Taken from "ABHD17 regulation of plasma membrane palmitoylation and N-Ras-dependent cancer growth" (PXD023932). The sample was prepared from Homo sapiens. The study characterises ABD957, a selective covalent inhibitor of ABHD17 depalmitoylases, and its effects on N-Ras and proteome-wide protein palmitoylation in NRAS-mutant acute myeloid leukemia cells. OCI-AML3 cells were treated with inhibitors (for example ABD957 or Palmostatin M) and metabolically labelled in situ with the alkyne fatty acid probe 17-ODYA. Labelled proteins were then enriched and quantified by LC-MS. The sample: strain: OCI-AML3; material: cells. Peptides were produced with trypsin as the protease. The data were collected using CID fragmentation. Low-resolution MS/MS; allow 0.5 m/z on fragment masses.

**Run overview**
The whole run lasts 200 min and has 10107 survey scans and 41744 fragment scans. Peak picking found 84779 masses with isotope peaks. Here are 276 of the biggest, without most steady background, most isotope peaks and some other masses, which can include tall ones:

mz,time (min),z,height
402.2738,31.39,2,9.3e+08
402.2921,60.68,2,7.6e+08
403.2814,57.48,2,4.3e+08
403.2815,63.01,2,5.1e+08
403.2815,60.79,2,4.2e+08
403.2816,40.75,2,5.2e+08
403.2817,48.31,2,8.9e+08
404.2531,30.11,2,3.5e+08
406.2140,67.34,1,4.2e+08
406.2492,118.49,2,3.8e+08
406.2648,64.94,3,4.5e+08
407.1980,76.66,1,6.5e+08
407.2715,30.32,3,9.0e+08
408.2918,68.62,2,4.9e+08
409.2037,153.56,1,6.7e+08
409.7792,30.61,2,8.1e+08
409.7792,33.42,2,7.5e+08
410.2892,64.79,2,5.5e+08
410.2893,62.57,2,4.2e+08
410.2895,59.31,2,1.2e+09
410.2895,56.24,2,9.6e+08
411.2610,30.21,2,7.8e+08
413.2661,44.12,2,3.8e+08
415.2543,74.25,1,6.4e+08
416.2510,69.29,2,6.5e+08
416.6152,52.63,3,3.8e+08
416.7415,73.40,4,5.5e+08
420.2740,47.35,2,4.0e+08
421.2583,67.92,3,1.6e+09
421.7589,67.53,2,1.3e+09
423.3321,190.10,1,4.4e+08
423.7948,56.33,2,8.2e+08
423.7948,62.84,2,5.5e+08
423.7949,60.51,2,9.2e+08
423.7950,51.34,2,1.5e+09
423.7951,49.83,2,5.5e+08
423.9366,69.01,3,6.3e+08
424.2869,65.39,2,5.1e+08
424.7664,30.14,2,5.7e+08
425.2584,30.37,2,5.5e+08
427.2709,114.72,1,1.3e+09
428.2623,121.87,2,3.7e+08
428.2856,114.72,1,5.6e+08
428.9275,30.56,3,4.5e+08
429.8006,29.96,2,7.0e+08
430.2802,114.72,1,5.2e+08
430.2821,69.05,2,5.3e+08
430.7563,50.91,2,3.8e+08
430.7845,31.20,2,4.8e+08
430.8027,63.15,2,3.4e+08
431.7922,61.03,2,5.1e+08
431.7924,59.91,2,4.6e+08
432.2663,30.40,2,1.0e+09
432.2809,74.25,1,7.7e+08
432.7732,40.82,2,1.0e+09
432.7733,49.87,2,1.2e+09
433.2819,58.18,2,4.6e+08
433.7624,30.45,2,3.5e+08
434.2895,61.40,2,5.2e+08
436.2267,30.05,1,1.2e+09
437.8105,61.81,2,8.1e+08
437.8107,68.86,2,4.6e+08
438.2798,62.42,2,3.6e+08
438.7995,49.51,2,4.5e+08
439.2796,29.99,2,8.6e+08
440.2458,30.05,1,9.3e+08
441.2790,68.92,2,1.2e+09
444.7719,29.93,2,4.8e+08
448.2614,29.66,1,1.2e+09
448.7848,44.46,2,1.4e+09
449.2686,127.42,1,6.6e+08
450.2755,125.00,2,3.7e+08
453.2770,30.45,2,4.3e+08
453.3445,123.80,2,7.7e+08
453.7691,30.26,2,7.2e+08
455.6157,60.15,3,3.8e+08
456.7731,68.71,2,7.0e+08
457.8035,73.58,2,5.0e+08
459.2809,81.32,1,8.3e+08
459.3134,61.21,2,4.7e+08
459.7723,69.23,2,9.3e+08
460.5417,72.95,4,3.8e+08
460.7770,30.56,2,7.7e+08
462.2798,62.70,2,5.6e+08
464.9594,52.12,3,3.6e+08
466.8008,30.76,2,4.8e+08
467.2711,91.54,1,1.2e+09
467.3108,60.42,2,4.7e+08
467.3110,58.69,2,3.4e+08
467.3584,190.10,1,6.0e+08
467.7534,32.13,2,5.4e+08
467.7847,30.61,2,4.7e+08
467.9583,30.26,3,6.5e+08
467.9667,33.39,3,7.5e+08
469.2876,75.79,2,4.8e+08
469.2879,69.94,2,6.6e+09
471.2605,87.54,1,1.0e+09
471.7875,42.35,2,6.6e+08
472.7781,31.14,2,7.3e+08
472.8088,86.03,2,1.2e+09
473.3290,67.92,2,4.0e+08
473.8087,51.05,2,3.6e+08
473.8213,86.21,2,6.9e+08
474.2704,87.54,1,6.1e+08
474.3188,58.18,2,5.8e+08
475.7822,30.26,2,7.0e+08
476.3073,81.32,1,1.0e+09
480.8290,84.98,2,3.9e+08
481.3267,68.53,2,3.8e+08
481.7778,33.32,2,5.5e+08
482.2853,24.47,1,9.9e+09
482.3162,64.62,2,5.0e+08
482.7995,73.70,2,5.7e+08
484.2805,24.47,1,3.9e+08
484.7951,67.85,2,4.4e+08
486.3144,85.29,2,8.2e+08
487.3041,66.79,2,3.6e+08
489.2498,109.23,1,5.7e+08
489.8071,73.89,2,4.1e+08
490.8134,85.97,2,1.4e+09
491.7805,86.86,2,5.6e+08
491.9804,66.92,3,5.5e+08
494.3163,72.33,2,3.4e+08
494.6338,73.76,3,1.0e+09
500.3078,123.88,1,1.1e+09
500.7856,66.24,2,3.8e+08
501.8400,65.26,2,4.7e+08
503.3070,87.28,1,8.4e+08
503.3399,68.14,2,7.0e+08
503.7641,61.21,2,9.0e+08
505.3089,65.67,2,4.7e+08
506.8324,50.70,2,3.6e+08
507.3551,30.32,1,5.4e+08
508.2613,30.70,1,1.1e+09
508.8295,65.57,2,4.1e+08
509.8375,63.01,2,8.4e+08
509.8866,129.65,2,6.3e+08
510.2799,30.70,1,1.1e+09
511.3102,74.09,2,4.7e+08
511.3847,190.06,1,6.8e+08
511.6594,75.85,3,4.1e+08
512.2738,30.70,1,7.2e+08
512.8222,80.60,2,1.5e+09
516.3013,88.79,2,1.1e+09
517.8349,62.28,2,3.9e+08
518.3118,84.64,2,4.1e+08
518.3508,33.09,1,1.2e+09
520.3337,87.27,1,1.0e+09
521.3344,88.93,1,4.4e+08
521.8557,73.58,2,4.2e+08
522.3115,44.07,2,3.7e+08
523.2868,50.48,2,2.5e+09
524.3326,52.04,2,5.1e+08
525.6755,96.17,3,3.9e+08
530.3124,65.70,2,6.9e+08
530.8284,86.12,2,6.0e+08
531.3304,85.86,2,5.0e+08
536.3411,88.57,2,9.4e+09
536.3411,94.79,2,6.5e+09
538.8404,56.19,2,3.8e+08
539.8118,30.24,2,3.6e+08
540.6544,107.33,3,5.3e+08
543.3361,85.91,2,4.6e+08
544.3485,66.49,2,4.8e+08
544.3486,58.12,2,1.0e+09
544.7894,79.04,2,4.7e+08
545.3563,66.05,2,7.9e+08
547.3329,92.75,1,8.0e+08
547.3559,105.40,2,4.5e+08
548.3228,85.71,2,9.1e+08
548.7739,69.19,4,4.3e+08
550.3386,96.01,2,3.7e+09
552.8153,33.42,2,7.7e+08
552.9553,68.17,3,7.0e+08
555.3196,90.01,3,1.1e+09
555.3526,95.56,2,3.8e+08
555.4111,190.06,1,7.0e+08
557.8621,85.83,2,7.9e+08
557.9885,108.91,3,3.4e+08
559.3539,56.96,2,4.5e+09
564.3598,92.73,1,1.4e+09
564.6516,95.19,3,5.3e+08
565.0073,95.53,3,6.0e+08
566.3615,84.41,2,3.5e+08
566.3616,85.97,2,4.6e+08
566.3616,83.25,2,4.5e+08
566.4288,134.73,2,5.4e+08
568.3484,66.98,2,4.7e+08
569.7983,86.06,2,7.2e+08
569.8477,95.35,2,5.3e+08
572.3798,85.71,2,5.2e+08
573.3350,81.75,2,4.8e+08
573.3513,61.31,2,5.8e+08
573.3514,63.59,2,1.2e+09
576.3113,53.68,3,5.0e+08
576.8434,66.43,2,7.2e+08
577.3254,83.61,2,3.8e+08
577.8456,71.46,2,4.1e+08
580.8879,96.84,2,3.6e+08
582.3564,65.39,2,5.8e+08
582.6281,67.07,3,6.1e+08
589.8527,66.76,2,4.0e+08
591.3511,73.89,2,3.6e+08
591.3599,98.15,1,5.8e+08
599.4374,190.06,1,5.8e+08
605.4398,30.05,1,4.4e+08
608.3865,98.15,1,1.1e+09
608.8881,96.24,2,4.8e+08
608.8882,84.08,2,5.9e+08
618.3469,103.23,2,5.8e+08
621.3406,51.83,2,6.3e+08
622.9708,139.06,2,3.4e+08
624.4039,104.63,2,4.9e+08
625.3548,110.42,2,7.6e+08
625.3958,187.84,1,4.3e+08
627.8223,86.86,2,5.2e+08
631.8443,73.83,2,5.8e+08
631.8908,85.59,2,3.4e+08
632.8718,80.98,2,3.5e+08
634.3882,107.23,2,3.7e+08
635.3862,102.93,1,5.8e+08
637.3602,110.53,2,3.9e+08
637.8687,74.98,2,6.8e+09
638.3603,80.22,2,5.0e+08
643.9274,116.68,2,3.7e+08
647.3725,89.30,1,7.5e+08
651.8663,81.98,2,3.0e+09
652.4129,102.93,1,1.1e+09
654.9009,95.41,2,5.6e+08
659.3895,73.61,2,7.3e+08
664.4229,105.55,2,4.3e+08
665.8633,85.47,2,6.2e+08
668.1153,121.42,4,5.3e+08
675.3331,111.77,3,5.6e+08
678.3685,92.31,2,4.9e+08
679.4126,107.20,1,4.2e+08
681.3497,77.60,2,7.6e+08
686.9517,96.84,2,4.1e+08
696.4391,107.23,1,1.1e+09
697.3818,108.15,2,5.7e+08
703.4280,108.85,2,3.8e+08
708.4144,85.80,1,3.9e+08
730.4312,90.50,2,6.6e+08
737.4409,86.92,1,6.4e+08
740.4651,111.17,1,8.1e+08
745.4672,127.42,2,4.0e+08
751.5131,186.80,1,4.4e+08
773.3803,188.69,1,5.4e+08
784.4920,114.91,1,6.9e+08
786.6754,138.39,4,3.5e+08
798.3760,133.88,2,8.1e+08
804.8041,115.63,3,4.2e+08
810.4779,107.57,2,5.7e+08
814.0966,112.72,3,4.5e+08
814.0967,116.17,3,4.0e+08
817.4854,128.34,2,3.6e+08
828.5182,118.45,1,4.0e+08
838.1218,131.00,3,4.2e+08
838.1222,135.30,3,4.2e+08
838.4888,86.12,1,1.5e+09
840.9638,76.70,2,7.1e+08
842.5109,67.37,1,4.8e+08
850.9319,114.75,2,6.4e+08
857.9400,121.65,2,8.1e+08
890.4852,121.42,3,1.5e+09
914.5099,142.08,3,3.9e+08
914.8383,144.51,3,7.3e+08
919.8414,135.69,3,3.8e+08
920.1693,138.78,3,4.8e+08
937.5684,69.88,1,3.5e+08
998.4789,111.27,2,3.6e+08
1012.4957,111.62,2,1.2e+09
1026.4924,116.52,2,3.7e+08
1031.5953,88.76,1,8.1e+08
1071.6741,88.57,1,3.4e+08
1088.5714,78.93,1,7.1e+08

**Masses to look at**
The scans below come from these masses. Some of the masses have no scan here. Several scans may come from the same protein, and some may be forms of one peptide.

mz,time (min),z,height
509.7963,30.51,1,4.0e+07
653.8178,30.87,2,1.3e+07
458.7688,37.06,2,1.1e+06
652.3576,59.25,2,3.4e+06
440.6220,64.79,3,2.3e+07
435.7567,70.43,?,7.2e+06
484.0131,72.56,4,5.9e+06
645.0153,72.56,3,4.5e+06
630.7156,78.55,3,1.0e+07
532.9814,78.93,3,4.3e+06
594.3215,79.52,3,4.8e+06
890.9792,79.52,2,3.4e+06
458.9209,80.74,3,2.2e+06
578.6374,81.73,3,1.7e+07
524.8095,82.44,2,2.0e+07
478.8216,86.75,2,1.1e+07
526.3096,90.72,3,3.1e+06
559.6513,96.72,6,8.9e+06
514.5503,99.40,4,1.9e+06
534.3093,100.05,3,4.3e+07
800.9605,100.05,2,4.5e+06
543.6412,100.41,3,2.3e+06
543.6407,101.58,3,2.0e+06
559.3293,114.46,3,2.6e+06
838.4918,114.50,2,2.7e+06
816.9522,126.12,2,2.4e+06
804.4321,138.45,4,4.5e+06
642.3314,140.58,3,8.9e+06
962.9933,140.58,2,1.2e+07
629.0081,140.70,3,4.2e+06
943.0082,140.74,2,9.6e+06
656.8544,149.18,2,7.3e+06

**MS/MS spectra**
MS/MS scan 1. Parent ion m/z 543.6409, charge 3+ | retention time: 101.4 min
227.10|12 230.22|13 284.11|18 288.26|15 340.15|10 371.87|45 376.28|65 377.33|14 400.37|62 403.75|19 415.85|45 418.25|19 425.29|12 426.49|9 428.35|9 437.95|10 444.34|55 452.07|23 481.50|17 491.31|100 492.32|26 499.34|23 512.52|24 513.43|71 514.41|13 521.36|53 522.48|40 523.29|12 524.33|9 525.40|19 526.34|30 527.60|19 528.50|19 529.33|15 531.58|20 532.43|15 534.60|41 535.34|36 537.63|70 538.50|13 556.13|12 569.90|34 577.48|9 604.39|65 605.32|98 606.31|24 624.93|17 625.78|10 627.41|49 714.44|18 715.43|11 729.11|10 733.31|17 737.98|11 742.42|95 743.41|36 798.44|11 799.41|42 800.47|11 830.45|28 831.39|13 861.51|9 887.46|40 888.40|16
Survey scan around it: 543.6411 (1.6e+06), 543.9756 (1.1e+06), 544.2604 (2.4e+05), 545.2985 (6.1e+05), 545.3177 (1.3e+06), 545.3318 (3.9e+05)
Peak assignments: b4++ = 371.87, y1 = 376.28, y1 isotope = 377.33, b5++ = 400.37, y5++ = 415.85, y6++ = 444.34, y2 = 491.31, b7++ = 513.43, parent-H2O+++ = 537.63, y3 = 604.39, b3 = 605.32, b3 isotope = 606.31, b9++ = 627.41, a4 = 714.44, y4 = 733.31, b4 = 742.42, b4 isotope = 743.41, b5 = 799.41, b5 isotope = 800.47, y5 = 830.45, y5 isotope = 831.39, y6 = 887.46, y6 isotope = 888.40
Candidate: [+229.1629]-S[+27.9949]FLHGPELDK[+229.1629]
Confidence: 85%
Source protein: CD70 antigen (CD70, P32970)

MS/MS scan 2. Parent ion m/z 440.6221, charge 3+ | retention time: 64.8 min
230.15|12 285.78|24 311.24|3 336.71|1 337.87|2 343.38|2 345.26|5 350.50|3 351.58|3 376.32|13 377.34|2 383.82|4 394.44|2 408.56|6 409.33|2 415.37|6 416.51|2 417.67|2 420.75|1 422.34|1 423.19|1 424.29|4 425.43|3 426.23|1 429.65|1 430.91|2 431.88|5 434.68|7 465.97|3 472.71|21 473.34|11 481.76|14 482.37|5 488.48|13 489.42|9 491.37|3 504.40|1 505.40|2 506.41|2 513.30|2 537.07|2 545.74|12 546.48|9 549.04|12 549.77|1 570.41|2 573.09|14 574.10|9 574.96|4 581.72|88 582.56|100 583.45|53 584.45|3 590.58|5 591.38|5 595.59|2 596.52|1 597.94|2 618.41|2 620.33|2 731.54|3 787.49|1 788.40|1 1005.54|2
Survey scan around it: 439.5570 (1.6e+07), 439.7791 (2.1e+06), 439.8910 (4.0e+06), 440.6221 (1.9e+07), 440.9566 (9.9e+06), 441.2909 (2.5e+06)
Peak assignments: y1 = 376.32, y5++ = 408.56, b6++ or y6++ = 472.71, b2 = 505.40, b3 = 618.41, b4 = 731.54
Candidate: [+229.1629]-FQILGRK[+229.1629]
Confidence: 90%
Source protein: Nucleolar protein 14 (NOP14, P78316)

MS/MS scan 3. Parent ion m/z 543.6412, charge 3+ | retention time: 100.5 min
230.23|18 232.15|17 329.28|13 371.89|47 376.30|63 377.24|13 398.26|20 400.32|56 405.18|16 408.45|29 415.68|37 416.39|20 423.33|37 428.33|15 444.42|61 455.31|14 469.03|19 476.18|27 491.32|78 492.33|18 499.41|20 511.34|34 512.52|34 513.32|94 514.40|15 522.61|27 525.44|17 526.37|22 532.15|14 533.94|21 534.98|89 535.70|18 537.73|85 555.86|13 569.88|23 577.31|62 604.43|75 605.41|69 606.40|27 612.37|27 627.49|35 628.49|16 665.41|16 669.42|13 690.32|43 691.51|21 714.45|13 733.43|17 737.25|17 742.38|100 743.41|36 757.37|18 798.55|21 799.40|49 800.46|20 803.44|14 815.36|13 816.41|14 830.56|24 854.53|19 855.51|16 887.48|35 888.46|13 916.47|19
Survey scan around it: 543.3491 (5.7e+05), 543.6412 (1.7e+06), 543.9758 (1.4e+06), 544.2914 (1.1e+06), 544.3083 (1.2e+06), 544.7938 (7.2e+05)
The same precursor as scan 1. Recurring here: that scan's y1, y2, y3, y4, y5, y5++, y6 and y6++.
Peak assignments: b4++ = 371.89, y1 = 376.30, y1 isotope = 377.24, b5++ = 400.32, y5++ = 415.68, y6++ = 444.42, y2 = 491.32, parent-H2O+++ = 537.73, a3 = 577.31, y3 = 604.43, b9++ = 627.49, a4 = 714.45, y4 = 733.43, b4 = 742.38, b4 isotope = 743.41, b5 = 799.40, b5 isotope = 800.46, y5 = 830.56, y6 = 887.48, y6 isotope = 888.46
Candidate: [+229.1629]-S[+27.9949]FLHGPELDK[+229.1629]
Confidence: 85%
Source protein: CD70 antigen (CD70, P32970)

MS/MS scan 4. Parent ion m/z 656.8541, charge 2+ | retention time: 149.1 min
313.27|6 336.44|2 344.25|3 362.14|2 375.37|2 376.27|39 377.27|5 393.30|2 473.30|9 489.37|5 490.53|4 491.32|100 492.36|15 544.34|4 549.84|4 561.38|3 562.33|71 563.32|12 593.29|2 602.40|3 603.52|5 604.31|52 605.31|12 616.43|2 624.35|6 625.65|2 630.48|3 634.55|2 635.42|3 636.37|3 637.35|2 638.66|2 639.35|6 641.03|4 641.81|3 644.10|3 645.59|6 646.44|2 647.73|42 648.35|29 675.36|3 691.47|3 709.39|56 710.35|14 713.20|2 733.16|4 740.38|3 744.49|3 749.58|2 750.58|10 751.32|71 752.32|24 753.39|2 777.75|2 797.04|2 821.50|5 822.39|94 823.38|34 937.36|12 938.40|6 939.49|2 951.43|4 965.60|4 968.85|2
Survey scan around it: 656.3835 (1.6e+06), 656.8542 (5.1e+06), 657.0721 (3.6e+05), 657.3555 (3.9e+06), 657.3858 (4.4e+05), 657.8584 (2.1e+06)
Peak assignments: y1 = 376.27, b2-H2O or y2-H2O = 473.30, y2 or b2 = 491.32, b3-H2O = 544.34, b3 = 562.33, b3 isotope = 563.32, y3 = 604.31, y3 isotope = 605.31, parent-H2O++ = 647.73, b4 = 709.39, b4 isotope = 710.35, y4 = 751.32, y4 isotope = 752.32, y5 or b5 = 822.39, b6 = 937.36, b6 isotope = 938.40
Candidate: [+229.1629]-M[+15.9949]NAM[+15.9949]LDK[+229.1629]
Confidence: 99%
Source protein: Synaptonemal complex protein 2 (SYCP2, Q9BX26)

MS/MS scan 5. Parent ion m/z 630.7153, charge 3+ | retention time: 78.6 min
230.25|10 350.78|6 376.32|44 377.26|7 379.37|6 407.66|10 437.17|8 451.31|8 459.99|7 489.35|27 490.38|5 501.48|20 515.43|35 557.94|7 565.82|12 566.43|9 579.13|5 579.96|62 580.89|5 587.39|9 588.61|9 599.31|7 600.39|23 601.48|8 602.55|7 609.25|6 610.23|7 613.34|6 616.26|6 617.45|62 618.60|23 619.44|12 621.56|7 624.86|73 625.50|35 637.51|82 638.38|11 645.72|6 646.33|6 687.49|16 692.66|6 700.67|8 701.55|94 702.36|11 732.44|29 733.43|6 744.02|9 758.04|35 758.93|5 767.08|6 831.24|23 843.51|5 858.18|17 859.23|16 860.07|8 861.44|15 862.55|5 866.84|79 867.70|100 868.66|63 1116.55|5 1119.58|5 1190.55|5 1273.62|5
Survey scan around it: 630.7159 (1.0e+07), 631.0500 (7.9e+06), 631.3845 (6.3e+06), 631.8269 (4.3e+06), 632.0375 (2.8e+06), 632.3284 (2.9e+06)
Peak assignments: b2++ = 350.78, y1 = 376.32, y1 isotope = 377.26, b3++ = 379.37, b4++ = 407.66, b5++ = 451.31, y2 = 489.35, y2 isotope = 490.38, b6++ = 515.43, b7++ = 579.96, b1 = 587.39, y3-NH3 = 600.39, y3-NH3 isotope = 601.48, y3 = 617.45, y3 isotope = 618.60, parent-H2O+++ = 624.86, b8++ = 637.51, b9++ = 701.55, y4 = 732.44, y4 isotope = 733.43, b10++ = 758.04, y5-H2O = 843.51, y5 = 861.44, y5 isotope = 862.55, y8-NH3 = 1116.55, y9 = 1190.55, b8 = 1273.62
Candidate: [+229.1629]-K[+229.1629]LGGSQEDQIK[+229.1629]
Confidence: 99%
Source protein: Transaldolase (TALDO1, P37837)

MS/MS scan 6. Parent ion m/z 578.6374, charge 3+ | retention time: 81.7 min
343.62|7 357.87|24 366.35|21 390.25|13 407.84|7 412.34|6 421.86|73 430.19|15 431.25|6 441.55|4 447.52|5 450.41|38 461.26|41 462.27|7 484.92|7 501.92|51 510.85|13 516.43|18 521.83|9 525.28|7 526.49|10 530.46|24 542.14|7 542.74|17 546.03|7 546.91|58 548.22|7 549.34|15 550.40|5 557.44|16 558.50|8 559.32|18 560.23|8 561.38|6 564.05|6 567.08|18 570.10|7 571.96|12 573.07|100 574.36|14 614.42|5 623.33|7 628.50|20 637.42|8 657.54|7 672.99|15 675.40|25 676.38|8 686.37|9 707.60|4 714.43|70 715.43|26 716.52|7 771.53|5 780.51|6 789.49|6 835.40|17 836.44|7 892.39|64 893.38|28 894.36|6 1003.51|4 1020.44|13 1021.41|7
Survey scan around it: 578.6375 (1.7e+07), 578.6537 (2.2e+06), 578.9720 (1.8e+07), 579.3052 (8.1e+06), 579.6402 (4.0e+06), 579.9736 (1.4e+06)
Peak assignments: b4++ = 357.87, y3 = 390.25, b2-H2O = 412.34, b5++ = 421.86, b6++ = 450.41, y4 = 461.26, y4 isotope = 462.27, y9-H2O++ = 501.92, y9++ = 510.85, b7++ = 530.46, a3 = 549.34, b3-H2O = 559.32, b3-H2O isotope = 560.23, y5 = 574.36, b9-H2O++ = 628.50, b9++ = 637.42, b10++ = 672.99, y6 = 675.40, y6 isotope = 676.38, b4 = 714.43, b4 isotope = 715.43, b12++ = 780.51, y7 = 835.40, y7 isotope = 836.44, y8 = 892.39, y8 isotope = 893.38, y9-NH3 = 1003.51, y9 = 1020.44, y9 isotope = 1021.41
Candidate: [+229.1629]-LSFHQGC[+57.0215]TIASQR
Confidence: 99%
Source protein: CD70 antigen (CD70, P32970)

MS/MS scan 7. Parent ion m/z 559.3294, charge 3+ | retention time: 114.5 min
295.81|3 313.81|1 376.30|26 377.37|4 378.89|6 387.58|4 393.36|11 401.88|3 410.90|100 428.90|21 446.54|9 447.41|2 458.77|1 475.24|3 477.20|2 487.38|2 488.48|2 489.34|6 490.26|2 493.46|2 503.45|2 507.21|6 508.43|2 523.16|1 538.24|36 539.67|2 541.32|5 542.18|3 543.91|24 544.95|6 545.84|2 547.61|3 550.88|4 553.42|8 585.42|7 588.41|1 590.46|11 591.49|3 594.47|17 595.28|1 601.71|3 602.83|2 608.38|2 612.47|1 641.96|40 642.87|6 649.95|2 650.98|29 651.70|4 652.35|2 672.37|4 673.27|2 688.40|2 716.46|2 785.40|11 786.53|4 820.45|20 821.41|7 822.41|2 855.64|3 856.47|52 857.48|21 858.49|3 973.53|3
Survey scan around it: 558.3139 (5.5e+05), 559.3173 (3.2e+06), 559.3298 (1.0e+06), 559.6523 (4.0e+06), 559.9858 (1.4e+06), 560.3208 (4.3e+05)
Peak assignments: y1 = 376.30, y1 isotope = 377.37, b5++ = 393.36, y6++ = 446.54, b7++ = 487.38, y2 = 489.34, y2 isotope = 490.26, b3-H2O = 541.32, b8++ = 543.91, y3 = 590.46, y3 isotope = 591.49, b9++ = 594.47, b10-H2O++ = 641.96, b10++ = 650.98, b4 = 688.40, b5 = 785.40, b5 isotope = 786.53, b7 = 973.53
Candidate: [+229.1629]-VTEEPMGITLK[+229.1629]
Confidence: 90%
Source protein: 55 kDa erythrocyte membrane protein (MPP1, Q00013)

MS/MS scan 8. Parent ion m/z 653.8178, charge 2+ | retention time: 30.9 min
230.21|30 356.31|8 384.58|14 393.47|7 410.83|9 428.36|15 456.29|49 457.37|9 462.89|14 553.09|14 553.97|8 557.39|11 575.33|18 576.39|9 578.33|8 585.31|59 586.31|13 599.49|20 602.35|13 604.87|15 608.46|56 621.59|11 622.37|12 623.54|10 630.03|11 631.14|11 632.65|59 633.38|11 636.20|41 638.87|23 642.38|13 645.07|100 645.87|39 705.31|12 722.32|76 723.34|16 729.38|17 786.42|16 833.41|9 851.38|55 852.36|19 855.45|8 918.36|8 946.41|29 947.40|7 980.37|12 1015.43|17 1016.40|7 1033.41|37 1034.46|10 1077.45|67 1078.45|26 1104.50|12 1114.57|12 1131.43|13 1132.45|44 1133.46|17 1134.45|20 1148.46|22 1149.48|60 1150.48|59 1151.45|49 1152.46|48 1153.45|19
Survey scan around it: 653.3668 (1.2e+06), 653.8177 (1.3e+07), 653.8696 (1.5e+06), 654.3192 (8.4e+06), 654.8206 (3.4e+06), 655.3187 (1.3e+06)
Peak assignments: a2 = 428.36, b2 = 456.29, b2 isotope = 457.37, a3 = 557.39, y5 = 578.33, b3 = 585.31, b3 isotope = 586.31, b4 = 642.38, parent-H2O++ = 645.07, y7-NH3 = 705.31, y7 = 722.32, y7 isotope = 723.34, b5 = 729.38, b6 = 786.42, y8 = 851.38, y8 isotope = 852.36, a7 = 918.36, b7 = 946.41, b7 isotope = 947.40, y9 = 980.37, b8-H2O = 1015.43, b8 = 1033.41, b8 isotope = 1034.46, a9 = 1104.50, b9-H2O = 1114.57, b9 = 1132.45, b9 isotope = 1133.46
Candidate: [+229.1629]-PEEGSGC[+57.0215]SVR
Confidence: 99%
Source protein: CD70 antigen (CD70, P32970)

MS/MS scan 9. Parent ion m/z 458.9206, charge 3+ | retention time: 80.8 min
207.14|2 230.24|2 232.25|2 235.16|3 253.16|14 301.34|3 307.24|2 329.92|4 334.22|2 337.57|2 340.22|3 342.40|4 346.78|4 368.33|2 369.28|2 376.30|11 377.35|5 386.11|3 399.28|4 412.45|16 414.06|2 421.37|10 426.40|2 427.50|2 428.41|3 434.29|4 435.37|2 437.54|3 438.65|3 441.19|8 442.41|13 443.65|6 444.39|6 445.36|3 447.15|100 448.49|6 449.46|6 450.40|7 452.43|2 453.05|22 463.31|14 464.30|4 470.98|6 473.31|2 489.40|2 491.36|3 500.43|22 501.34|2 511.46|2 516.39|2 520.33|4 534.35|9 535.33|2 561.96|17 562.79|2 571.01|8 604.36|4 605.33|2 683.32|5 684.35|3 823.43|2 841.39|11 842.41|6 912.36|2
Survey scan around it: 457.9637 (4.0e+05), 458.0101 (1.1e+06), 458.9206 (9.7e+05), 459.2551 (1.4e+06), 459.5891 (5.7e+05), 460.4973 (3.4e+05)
Peak assignments: a2 = 207.14, b2 = 235.16, y5++ = 346.78, y1 = 376.30, b8-H2O++ = 412.45, b8++ = 421.37, y6++ = 428.41, parent-H2O+++ = 453.05, y2 = 463.31, y2 isotope = 464.30, b10++ = 500.43, y3 = 534.35, y3 isotope = 535.33, y9-H2O++ = 561.96, y9++ = 571.01, b6 = 683.32, b8-H2O = 823.43, b8 = 841.39, b8 isotope = 842.41, b9 = 912.36
Candidate: YATALYSAASK[+229.1629]
Confidence: 99%
Source protein: ATP synthase peripheral stalk subunit OSCP, mitochondrial (ATP5PO, P48047)

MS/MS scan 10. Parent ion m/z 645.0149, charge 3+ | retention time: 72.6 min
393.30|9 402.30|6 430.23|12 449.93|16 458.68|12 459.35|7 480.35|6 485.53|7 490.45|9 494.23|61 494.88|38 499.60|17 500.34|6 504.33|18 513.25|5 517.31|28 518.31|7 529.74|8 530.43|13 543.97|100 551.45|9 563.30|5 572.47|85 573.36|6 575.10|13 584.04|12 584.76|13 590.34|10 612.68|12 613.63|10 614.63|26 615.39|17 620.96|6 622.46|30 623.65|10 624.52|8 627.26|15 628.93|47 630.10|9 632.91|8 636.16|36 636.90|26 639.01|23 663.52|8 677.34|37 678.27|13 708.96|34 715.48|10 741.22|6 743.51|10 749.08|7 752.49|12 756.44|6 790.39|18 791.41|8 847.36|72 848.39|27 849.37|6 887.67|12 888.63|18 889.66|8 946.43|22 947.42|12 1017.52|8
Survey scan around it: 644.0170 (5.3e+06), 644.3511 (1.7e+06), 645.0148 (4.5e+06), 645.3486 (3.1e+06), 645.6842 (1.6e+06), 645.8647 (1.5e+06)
Peak assignments: b5++ = 402.30, y4 = 430.23, b7++ = 494.23, b2 = 504.33, y5 = 517.31, y5 isotope = 518.31, b8++ = 543.97, b9-H2O++ = 563.30, b9++ = 572.47, b10++ = 628.93, y6 = 677.34, y6 isotope = 678.27, b11++ = 708.96, y14++ = 715.48, b12-H2O++ = 743.51, b12++ = 752.49, y7 = 790.39, y7 isotope = 791.41, y8 = 847.36, y8 isotope = 848.39, y9 = 946.43, y9 isotope = 947.42, y10 = 1017.52
Candidate: [+229.1629]-HHPTTLAVGIC[+57.0215]SPASR
Confidence: 99%
Source protein: CD70 antigen (CD70, P32970)

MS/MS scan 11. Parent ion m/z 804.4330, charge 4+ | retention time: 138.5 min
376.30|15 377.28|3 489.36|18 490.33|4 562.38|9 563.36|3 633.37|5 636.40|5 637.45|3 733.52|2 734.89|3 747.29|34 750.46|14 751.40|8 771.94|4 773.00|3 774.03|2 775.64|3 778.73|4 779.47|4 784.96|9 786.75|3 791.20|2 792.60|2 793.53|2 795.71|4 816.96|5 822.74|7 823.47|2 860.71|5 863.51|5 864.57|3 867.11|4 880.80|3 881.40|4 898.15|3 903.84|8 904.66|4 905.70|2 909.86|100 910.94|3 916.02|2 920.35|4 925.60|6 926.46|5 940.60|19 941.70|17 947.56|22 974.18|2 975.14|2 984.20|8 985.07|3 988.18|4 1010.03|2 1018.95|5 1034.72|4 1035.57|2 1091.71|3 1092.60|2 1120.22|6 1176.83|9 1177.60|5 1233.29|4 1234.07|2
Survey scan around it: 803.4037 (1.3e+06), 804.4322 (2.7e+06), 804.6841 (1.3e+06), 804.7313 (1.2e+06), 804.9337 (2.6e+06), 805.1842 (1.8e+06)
Peak assignments: y1 = 376.30, y1 isotope = 377.28, y2 = 489.36, y2 isotope = 490.33, y3 = 636.40, y3 isotope = 637.45, y4 = 750.46, y4 isotope = 751.40, y5 = 863.51, y5 isotope = 864.57, b16++ = 940.60, b19++ = 1091.71, b21++ = 1176.83, b22++ = 1233.29
Candidate: [+229.1629]-IEPELDGSAQVTSHDASTNGLINFIK[+229.1629]
Confidence: 90%
Source protein: Glucose-6-phosphate isomerase (GPI, P06744)

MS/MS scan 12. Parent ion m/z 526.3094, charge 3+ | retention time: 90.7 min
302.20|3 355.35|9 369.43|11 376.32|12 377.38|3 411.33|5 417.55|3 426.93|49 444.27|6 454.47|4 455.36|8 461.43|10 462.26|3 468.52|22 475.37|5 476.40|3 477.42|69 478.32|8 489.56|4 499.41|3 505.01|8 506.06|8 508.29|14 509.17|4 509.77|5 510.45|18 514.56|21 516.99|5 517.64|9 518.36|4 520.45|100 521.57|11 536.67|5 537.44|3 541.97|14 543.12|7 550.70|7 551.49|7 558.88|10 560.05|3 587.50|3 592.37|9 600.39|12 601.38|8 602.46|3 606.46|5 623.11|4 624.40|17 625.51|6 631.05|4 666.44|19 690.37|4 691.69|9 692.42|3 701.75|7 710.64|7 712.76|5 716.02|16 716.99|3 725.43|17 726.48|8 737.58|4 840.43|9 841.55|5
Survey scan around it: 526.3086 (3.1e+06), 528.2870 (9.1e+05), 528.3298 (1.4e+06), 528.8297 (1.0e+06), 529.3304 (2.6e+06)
Peak assignments: none
Candidate: not identified

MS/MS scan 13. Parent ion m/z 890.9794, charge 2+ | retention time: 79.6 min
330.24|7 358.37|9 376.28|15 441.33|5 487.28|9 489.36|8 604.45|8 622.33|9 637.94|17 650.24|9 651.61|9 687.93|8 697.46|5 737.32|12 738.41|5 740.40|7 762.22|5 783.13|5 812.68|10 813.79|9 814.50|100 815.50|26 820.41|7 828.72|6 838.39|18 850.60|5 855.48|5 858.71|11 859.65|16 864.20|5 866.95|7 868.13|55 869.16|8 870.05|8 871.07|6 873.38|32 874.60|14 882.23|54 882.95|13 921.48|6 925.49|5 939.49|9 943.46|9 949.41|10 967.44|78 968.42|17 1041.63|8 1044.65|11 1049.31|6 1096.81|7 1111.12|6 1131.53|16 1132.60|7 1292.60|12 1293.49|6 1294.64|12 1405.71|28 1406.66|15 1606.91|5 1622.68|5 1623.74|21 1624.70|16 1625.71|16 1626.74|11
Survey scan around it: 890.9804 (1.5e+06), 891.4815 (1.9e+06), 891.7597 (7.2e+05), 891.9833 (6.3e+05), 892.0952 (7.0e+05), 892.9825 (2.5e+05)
Peak assignments: a1 = 330.24, b1 = 358.37, y1 = 376.28, b2 = 487.28, y2 = 489.36, a3 = 622.33, b3 = 650.24, b4 = 737.32, b4 isotope = 738.41, y5 = 814.50, y5 isotope = 815.50, b5-H2O = 820.41, b5 = 838.39, parent-H2O++ = 882.23, parent-NH3++ = 882.95, y6-H2O = 925.49, a6 = 939.49, y6 = 943.46, b6-H2O = 949.41, b6 = 967.44, b6 isotope = 968.42, y7 = 1044.65, y8 = 1131.53, y8 isotope = 1132.60, b9 = 1292.60, b9 isotope = 1293.49, y9 = 1294.64, b10 = 1405.71
Candidate: [+229.1629]-QT[+27.9949]YSTEPNNLK[+229.1629]
Confidence: 85%
Source protein: Large ribosomal subunit protein eL28 (RPL28, P46779)

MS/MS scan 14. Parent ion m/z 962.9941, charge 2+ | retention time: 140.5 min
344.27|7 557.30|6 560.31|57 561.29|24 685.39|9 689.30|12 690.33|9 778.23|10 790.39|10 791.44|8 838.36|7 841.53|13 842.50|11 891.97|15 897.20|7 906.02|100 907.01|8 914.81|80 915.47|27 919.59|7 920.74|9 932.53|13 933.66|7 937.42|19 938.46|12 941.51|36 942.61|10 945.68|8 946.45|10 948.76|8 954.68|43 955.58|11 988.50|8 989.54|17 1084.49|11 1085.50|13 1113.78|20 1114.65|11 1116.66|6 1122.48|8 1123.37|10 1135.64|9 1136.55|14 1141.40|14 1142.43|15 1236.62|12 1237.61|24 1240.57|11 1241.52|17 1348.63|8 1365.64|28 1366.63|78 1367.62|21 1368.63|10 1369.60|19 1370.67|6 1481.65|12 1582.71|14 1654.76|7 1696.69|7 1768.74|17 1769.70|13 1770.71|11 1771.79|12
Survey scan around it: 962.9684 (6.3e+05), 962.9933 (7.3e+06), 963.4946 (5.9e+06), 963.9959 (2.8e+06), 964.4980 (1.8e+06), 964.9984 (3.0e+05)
Peak assignments: b1 = 344.27, y4 = 557.30, b3 = 560.31, b3 isotope = 561.29, y5 = 685.39, b4 = 689.30, b5 = 790.39, y7 = 841.53, b6-H2O = 919.59, b6 = 937.42, b6 isotope = 938.46, y8 = 988.50, b7 = 1084.49, y9 = 1135.64, b8 = 1141.40, y10 = 1236.62, b9 = 1240.57, y11-NH3 = 1348.63, y11 = 1365.64
Candidate: [+229.1629]-NTDETFFGVQWVRP
Confidence: 99%
Source protein: CD70 antigen (CD70, P32970)

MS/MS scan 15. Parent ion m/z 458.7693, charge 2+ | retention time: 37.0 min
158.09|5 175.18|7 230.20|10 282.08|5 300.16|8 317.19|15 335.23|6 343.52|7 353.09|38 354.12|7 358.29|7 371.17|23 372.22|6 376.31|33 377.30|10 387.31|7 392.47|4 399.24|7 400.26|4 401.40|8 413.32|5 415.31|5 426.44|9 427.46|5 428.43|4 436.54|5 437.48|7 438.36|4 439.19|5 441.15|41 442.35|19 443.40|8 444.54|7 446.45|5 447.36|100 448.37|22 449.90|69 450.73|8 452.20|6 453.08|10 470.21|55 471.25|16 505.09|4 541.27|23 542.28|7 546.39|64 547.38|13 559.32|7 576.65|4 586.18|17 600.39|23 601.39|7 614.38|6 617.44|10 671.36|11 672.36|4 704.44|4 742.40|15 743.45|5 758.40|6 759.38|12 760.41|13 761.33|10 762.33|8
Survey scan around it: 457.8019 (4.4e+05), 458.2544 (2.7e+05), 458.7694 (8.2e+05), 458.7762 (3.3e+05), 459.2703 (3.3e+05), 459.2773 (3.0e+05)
Peak assignments: b3-H2O = 282.08, b3 = 300.16, y5++ or b4-H2O = 353.09, y1-H2O = 358.29, b4 = 371.17, b4 isotope = 372.22, y1 = 376.31, y1 isotope = 377.30, y2 = 447.36, y2 isotope = 448.37, parent-H2O++ = 449.90, b5-H2O = 452.20, b5 = 470.21, b5 isotope = 471.25, b6 = 541.27, b6 isotope = 542.28, y3 = 546.39, y3 isotope = 547.38, y4-NH3 = 600.39, y4-NH3 isotope = 601.39, y4 = 617.44, y5 = 704.44
Candidate: DPSAVAK[+229.1629]
Confidence: 99%
Source protein: Glucose-6-phosphate isomerase (GPI, P06744)

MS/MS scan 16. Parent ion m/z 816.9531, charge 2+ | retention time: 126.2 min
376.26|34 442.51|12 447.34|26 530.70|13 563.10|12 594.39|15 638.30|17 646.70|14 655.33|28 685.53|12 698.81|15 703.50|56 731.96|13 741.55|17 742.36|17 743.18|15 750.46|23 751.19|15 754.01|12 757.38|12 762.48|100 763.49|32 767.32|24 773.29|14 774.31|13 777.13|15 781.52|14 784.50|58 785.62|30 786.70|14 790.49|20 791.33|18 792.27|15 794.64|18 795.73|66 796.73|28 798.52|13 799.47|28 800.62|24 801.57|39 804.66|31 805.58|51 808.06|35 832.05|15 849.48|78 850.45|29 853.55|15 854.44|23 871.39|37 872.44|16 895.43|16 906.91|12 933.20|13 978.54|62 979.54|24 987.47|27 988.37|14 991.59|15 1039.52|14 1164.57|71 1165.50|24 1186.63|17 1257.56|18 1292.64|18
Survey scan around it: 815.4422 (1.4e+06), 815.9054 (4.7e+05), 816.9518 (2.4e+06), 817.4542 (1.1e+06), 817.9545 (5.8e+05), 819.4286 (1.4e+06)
Peak assignments: y1 = 376.26, y2 = 447.34, y3 = 594.39, b5-NH3 = 638.30, b5 = 655.33, y10++ = 703.50, y5 = 762.48, y5 isotope = 763.49, b6-NH3 = 767.32, b6 = 784.50, b6 isotope = 785.62, parent-H2O++ = 808.06, y6 = 849.48, y6 isotope = 850.45, b7-NH3 = 854.44, b7 = 871.39, b7 isotope = 872.44, y7 = 978.54, y7 isotope = 979.54, b9 = 1039.52, y8 = 1164.57, y8 isotope = 1165.50, b10 = 1186.63, b11 = 1257.56, y9 = 1292.64
Candidate: NILQWESPAFAK[+229.1629]
Confidence: 99%
Source protein: Interleukin-10 receptor subunit beta (IL10RB, Q08334)

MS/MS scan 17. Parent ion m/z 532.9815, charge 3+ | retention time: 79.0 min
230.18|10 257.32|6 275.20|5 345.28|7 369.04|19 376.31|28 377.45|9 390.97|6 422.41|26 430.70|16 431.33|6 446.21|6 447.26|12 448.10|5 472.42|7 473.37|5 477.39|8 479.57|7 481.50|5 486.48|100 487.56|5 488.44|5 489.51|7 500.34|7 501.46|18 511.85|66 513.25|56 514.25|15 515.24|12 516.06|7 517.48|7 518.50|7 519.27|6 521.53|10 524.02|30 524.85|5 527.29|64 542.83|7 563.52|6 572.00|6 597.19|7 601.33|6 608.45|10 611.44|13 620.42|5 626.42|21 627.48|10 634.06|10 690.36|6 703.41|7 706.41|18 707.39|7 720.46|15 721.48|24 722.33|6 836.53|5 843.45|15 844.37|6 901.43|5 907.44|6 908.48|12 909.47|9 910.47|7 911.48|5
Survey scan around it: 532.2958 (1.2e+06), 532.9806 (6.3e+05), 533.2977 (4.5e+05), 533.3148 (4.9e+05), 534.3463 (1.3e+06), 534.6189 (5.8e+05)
Peak assignments: y1 = 376.31, y1 isotope = 377.45, b5++ = 422.41, b6++ = 486.48, y2 = 513.25, y2 isotope = 514.25, parent-H2O+++ = 527.29, b7++ = 542.83, y3-H2O = 608.45, y3 = 626.42, y3 isotope = 627.48, b4 = 706.41, b4 isotope = 707.39, b5 = 843.45, b5 isotope = 844.37
Candidate: [+229.1629]-FETVHQIHK[+229.1629]
Confidence: 99%
Source protein: 55 kDa erythrocyte membrane protein (MPP1, Q00013)

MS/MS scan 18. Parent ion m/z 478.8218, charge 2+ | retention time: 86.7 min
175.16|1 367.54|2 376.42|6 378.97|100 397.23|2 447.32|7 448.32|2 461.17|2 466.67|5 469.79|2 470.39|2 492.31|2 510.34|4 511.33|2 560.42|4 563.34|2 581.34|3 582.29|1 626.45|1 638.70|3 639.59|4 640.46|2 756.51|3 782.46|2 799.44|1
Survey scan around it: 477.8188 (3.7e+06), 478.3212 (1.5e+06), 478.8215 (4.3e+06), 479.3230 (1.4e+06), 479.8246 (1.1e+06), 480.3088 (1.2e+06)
Peak assignments: y1 = 376.42, y5++ = 378.97, b4 = 397.23, y2 = 447.32, y2 isotope = 448.32, parent-H2O++ = 469.79, b5-H2O = 492.31, b5 = 510.34, b5 isotope = 511.33, y3 = 560.42, b6-H2O = 563.34, b6 = 581.34, b6 isotope = 582.29, y5 = 756.51
Candidate: SIPVLAK[+229.1629]
Confidence: 95%
Source protein: Ubiquitin-conjugating enzyme E2 variant 2 (UBE2V2, Q15819) (or a close relative)

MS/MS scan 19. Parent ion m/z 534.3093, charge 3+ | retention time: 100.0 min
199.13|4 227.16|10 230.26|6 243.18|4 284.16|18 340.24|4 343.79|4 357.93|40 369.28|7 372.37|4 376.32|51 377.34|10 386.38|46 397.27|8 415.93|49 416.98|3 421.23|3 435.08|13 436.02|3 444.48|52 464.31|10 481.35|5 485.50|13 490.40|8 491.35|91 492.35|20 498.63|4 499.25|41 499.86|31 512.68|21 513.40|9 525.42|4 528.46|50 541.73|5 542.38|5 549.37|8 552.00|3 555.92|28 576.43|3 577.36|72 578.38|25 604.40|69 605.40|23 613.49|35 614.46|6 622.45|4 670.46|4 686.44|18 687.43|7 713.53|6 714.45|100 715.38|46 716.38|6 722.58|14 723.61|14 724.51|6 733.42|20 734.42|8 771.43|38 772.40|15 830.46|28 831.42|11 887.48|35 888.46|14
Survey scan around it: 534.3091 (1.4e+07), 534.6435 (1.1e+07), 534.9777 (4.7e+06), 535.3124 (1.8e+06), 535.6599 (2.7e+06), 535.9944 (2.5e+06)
Relative to scan 1, this peptide measures about 27.99 Da lighter. Recurring here: that scan's y1, y2, y3, y4, y5, y5++, y6 and y6++. Shifted by that mass, divided by the ion's charge: that scan's b3 to 577.36, b4 to 714.45, b4++ to 357.93, b5 to 771.43, b5++ to 386.38.
Peak assignments: b4++ = 357.93, y1 = 376.32, y1 isotope = 377.34, b5++ = 386.38, y5++ = 415.93, y6++ = 444.48, b2 = 464.31, y2 = 491.35, y2 isotope = 492.35, b7++ = 499.25, y7++ = 512.68, parent-H2O+++ = 528.46, a3 = 549.37, b8++ = 555.92, b3 = 577.36, b3 isotope = 578.38, y3 = 604.40, y3 isotope = 605.40, b9++ = 613.49, a4 = 686.44, b4 = 714.45, b4 isotope = 715.38, y4 = 733.42, y4 isotope = 734.42, b5 = 771.43, b5 isotope = 772.40, y5 = 830.46, y5 isotope = 831.42, y6 = 887.48, y6 isotope = 888.46
Candidate: [+229.1629]-SFLHGPELDK[+229.1629]
Confidence: 99%
Source protein: CD70 antigen (CD70, P32970)

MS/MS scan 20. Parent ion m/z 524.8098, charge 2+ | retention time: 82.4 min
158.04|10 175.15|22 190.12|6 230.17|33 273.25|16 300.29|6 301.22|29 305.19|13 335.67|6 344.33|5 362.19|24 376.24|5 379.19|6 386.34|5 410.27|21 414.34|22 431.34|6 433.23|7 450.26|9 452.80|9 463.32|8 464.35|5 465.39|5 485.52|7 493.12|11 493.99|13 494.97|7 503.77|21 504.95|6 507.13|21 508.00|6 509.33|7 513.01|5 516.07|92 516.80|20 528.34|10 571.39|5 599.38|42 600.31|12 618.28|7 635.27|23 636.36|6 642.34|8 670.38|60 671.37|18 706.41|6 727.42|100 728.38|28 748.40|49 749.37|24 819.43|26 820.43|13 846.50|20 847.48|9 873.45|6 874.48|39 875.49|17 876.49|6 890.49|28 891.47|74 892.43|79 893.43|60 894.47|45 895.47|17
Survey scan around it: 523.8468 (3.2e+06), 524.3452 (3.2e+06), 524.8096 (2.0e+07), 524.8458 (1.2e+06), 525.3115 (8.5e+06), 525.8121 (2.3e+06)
Peak assignments: y1-NH3 = 158.04, y1 = 175.15, a1 = 273.25, b1 = 301.22, y3-NH3 = 362.19, y3 = 379.19, a2 = 386.34, b2 = 414.34, y4 = 507.13, y4 isotope = 508.00, parent-H2O++ = 516.07, y5-NH3 = 618.28, y5 = 635.27, y5 isotope = 636.36, b4 = 670.38, b4 isotope = 671.37, y6 = 748.40, y6 isotope = 749.37, a6 = 846.50, b6 = 874.48, b6 isotope = 875.49
Candidate: [+229.1629]-AIQQFGR
Confidence: 90%
Source protein: Protein strawberry notch homolog 2 (SBNO2, Q9Y2G9) (or a close relative)

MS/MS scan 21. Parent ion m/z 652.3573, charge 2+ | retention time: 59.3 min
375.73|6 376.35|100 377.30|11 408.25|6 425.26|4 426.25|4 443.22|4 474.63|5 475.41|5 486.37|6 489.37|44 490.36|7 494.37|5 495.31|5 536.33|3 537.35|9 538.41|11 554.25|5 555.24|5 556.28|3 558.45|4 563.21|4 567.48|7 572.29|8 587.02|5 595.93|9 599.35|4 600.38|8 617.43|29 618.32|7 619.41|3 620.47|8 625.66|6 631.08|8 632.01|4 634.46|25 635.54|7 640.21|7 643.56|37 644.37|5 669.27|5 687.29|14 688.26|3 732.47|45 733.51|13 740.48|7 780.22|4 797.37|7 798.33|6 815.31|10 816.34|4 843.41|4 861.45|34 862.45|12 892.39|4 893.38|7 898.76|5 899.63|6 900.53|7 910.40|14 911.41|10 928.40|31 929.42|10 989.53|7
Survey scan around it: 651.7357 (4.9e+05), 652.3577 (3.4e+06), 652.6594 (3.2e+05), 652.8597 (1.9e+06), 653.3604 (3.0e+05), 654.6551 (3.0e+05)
Compared with scan 5, this peptide measures about 586.42 Da lighter. Shared peaks include scan 5's y1, y2, y3, y4 and y5. Shifted by that mass: that scan's b8 to 687.29 (b7 here).
Peak assignments: y1 = 376.35, y1 isotope = 377.30, b5-H2O = 425.26, b5 = 443.22, y2 = 489.37, y2 isotope = 490.36, b6-H2O = 554.25, b6 = 572.29, y9++ = 595.93, y3-NH3 = 600.38, y3 = 617.43, y3 isotope = 618.32, parent-H2O++ = 643.56, b7-H2O = 669.27, b7 = 687.29, b7 isotope = 688.26, y4 = 732.47, y4 isotope = 733.51, b8-H2O = 797.37, b8 = 815.31, b8 isotope = 816.34, y5 = 861.45, y5 isotope = 862.45, b9-H2O = 910.40, b9 = 928.40, b9 isotope = 929.42, y6 = 989.53
Candidate: LGGSQEDQIK[+229.1629]
Confidence: 99%
Source protein: Transaldolase (TALDO1, P37837)

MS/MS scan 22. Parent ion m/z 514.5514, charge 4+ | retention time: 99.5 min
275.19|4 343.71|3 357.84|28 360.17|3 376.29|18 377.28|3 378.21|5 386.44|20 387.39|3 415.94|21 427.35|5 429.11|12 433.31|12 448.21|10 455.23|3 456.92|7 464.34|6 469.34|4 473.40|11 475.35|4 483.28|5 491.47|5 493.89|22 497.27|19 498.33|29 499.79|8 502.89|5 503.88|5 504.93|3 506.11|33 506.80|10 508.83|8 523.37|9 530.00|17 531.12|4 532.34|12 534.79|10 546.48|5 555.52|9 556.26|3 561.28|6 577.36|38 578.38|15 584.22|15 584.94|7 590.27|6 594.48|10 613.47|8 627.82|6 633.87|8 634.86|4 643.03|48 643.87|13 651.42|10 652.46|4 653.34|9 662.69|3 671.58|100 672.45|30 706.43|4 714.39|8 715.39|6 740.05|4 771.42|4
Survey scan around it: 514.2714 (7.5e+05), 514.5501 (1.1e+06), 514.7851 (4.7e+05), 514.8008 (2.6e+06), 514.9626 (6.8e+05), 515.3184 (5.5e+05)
Relative to scan 19, this peptide measures about 454.27 Da heavier. The peaks in common include scan 19's b2, b3, b4, b4++, b5, b5++ and b9++. Shifted by that mass, divided by the ion's charge: scan 19's y5++ to 643.03 (y9++ here), y6++ to 671.58 (y10++ here), y7++ to 740.05 (y11++ here).
Peak assignments: b4++ = 357.84, b5++ = 386.44, y9+++ = 429.11, y10+++ = 448.21, b2 = 464.34, y4 or y6++ = 473.40, y11+++ = 493.89, y7++ = 530.00, b3 = 577.36, b3 isotope = 578.38, y8++ = 594.48, b9++ = 613.47, y9++ = 643.03, y10++ = 671.58, b4 = 714.39, y11++ = 740.05, b5 = 771.42
Candidate: [+229.1629]-SFLHGPELDK[+229.1629]GQLR
Confidence: 99%
Source protein: CD70 antigen (CD70, P32970)

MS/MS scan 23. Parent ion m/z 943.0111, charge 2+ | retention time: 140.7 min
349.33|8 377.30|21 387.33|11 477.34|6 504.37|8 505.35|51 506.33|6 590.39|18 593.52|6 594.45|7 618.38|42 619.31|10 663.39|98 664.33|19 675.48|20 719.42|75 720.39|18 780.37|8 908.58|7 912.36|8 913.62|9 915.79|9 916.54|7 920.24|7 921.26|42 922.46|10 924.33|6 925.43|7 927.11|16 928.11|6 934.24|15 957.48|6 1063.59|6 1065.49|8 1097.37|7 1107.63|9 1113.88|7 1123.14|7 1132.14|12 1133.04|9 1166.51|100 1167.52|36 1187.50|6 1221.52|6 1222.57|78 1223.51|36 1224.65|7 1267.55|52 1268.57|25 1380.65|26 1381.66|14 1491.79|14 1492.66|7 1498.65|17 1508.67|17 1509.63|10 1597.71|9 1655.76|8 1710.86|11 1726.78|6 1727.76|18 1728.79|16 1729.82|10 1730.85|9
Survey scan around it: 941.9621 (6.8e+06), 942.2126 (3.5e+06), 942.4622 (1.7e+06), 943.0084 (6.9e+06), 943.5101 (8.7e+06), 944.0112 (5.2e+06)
Peak assignments: a1 = 349.33, b1 = 377.30, y3 = 387.33, a2 = 477.34, b2 = 505.35, b2 isotope = 506.33, a3 = 590.39, b3 = 618.38, b3 isotope = 619.31, y5 = 663.39, y5 isotope = 664.33, b4 = 719.42, b4 isotope = 720.39, a6 = 916.54, y7-NH3 = 924.33, parent-H2O++ = 934.24, b7 = 1107.63, y9 = 1166.51, y9 isotope = 1167.52, b8 = 1222.57, b8 isotope = 1223.51, y10 = 1267.55, y10 isotope = 1268.57, y11 = 1380.65, y11 isotope = 1381.66, y12-NH3 = 1491.79, y12-NH3 isotope = 1492.66, b10 = 1498.65, y12 = 1508.67, y12 isotope = 1509.63, b11 = 1597.71, b12 = 1710.86
Candidate: [+229.1629]-FQITPQYDFEVLR
Confidence: 99%
Source protein: Interleukin-10 receptor subunit beta (IL10RB, Q08334)

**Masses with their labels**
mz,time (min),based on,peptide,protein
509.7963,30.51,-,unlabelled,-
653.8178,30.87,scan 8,[+229.1629]-PEEGSGC[+57.0215]SVR,CD70
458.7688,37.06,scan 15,DPSAVAK[+229.1629],GPI
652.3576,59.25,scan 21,LGGSQEDQIK[+229.1629],TALDO1
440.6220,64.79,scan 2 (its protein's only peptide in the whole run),[+229.1629]-FQILGRK[+229.1629],NOP14 (rests on one peptide)
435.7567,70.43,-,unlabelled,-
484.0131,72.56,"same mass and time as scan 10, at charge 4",[+229.1629]-HHPTTLAVGIC[+57.0215]SPASR,CD70
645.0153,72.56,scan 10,[+229.1629]-HHPTTLAVGIC[+57.0215]SPASR,CD70
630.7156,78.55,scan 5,[+229.1629]-K[+229.1629]LGGSQEDQIK[+229.1629],TALDO1
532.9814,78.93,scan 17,[+229.1629]-FETVHQIHK[+229.1629],MPP1
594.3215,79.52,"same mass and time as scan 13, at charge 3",[+229.1629]-QT[+27.9949]YSTEPNNLK[+229.1629],RPL28
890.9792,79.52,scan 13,[+229.1629]-QT[+27.9949]YSTEPNNLK[+229.1629],RPL28
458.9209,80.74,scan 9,YATALYSAASK[+229.1629],ATP5PO
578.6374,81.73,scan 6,[+229.1629]-LSFHQGC[+57.0215]TIASQR,CD70
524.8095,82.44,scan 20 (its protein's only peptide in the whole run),[+229.1629]-AIQQFGR,SBNO2 (or a close relative) (rests on one peptide)
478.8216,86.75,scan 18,SIPVLAK[+229.1629],UBE2V2 (or a close relative)
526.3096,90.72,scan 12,unlabelled,-
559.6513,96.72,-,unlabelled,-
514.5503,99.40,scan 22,[+229.1629]-SFLHGPELDK[+229.1629]GQLR,CD70
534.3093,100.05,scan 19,[+229.1629]-SFLHGPELDK[+229.1629],CD70
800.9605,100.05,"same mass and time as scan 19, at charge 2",[+229.1629]-SFLHGPELDK[+229.1629],CD70
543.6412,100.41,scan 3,[+229.1629]-S[+27.9949]FLHGPELDK[+229.1629],CD70
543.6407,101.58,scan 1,[+229.1629]-S[+27.9949]FLHGPELDK[+229.1629],CD70
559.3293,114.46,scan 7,[+229.1629]-VTEEPMGITLK[+229.1629],MPP1
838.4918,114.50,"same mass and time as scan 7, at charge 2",[+229.1629]-VTEEPMGITLK[+229.1629],MPP1
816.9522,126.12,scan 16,NILQWESPAFAK[+229.1629],IL10RB
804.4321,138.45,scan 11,[+229.1629]-IEPELDGSAQVTSHDASTNGLINFIK[+229.1629],GPI
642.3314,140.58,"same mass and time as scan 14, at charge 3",[+229.1629]-NTDETFFGVQWVRP,CD70
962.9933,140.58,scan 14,[+229.1629]-NTDETFFGVQWVRP,CD70
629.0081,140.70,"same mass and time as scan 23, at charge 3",[+229.1629]-FQITPQYDFEVLR,IL10RB
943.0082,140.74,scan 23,[+229.1629]-FQITPQYDFEVLR,IL10RB
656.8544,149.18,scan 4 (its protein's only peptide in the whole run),[+229.1629]-M[+15.9949]NAM[+15.9949]LDK[+229.1629],SYCP2 (rests on one peptide)

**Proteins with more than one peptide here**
- Scans 1, 3, 6, 8, 10, 14, 19 and 22: 6 peptides of CD70 antigen (CD70, P32970). These scans cover residues 2-11, 84-97, 123-138, 145-157 and 180-193 of its 193 residues.
- Scans 5 and 21: 2 peptides of Transaldolase (TALDO1, P37837). These scans cover residues 71-81 of its 337 residues.
- Scans 7 and 17: 2 peptides of 55 kDa erythrocyte membrane protein (MPP1, Q00013). These scans cover residues 77-87 and 363-371 of its 466 residues.
- Scans 11 and 15: 2 peptides of Glucose-6-phosphate isomerase (GPI, P06744). These scans cover residues 235-241 and 525-550 of its 558 residues.
- Scans 16 and 23: 2 peptides of Interleukin-10 receptor subunit beta (IL10RB, Q08334). These scans cover residues 36-47 and 167-179 of its 325 residues.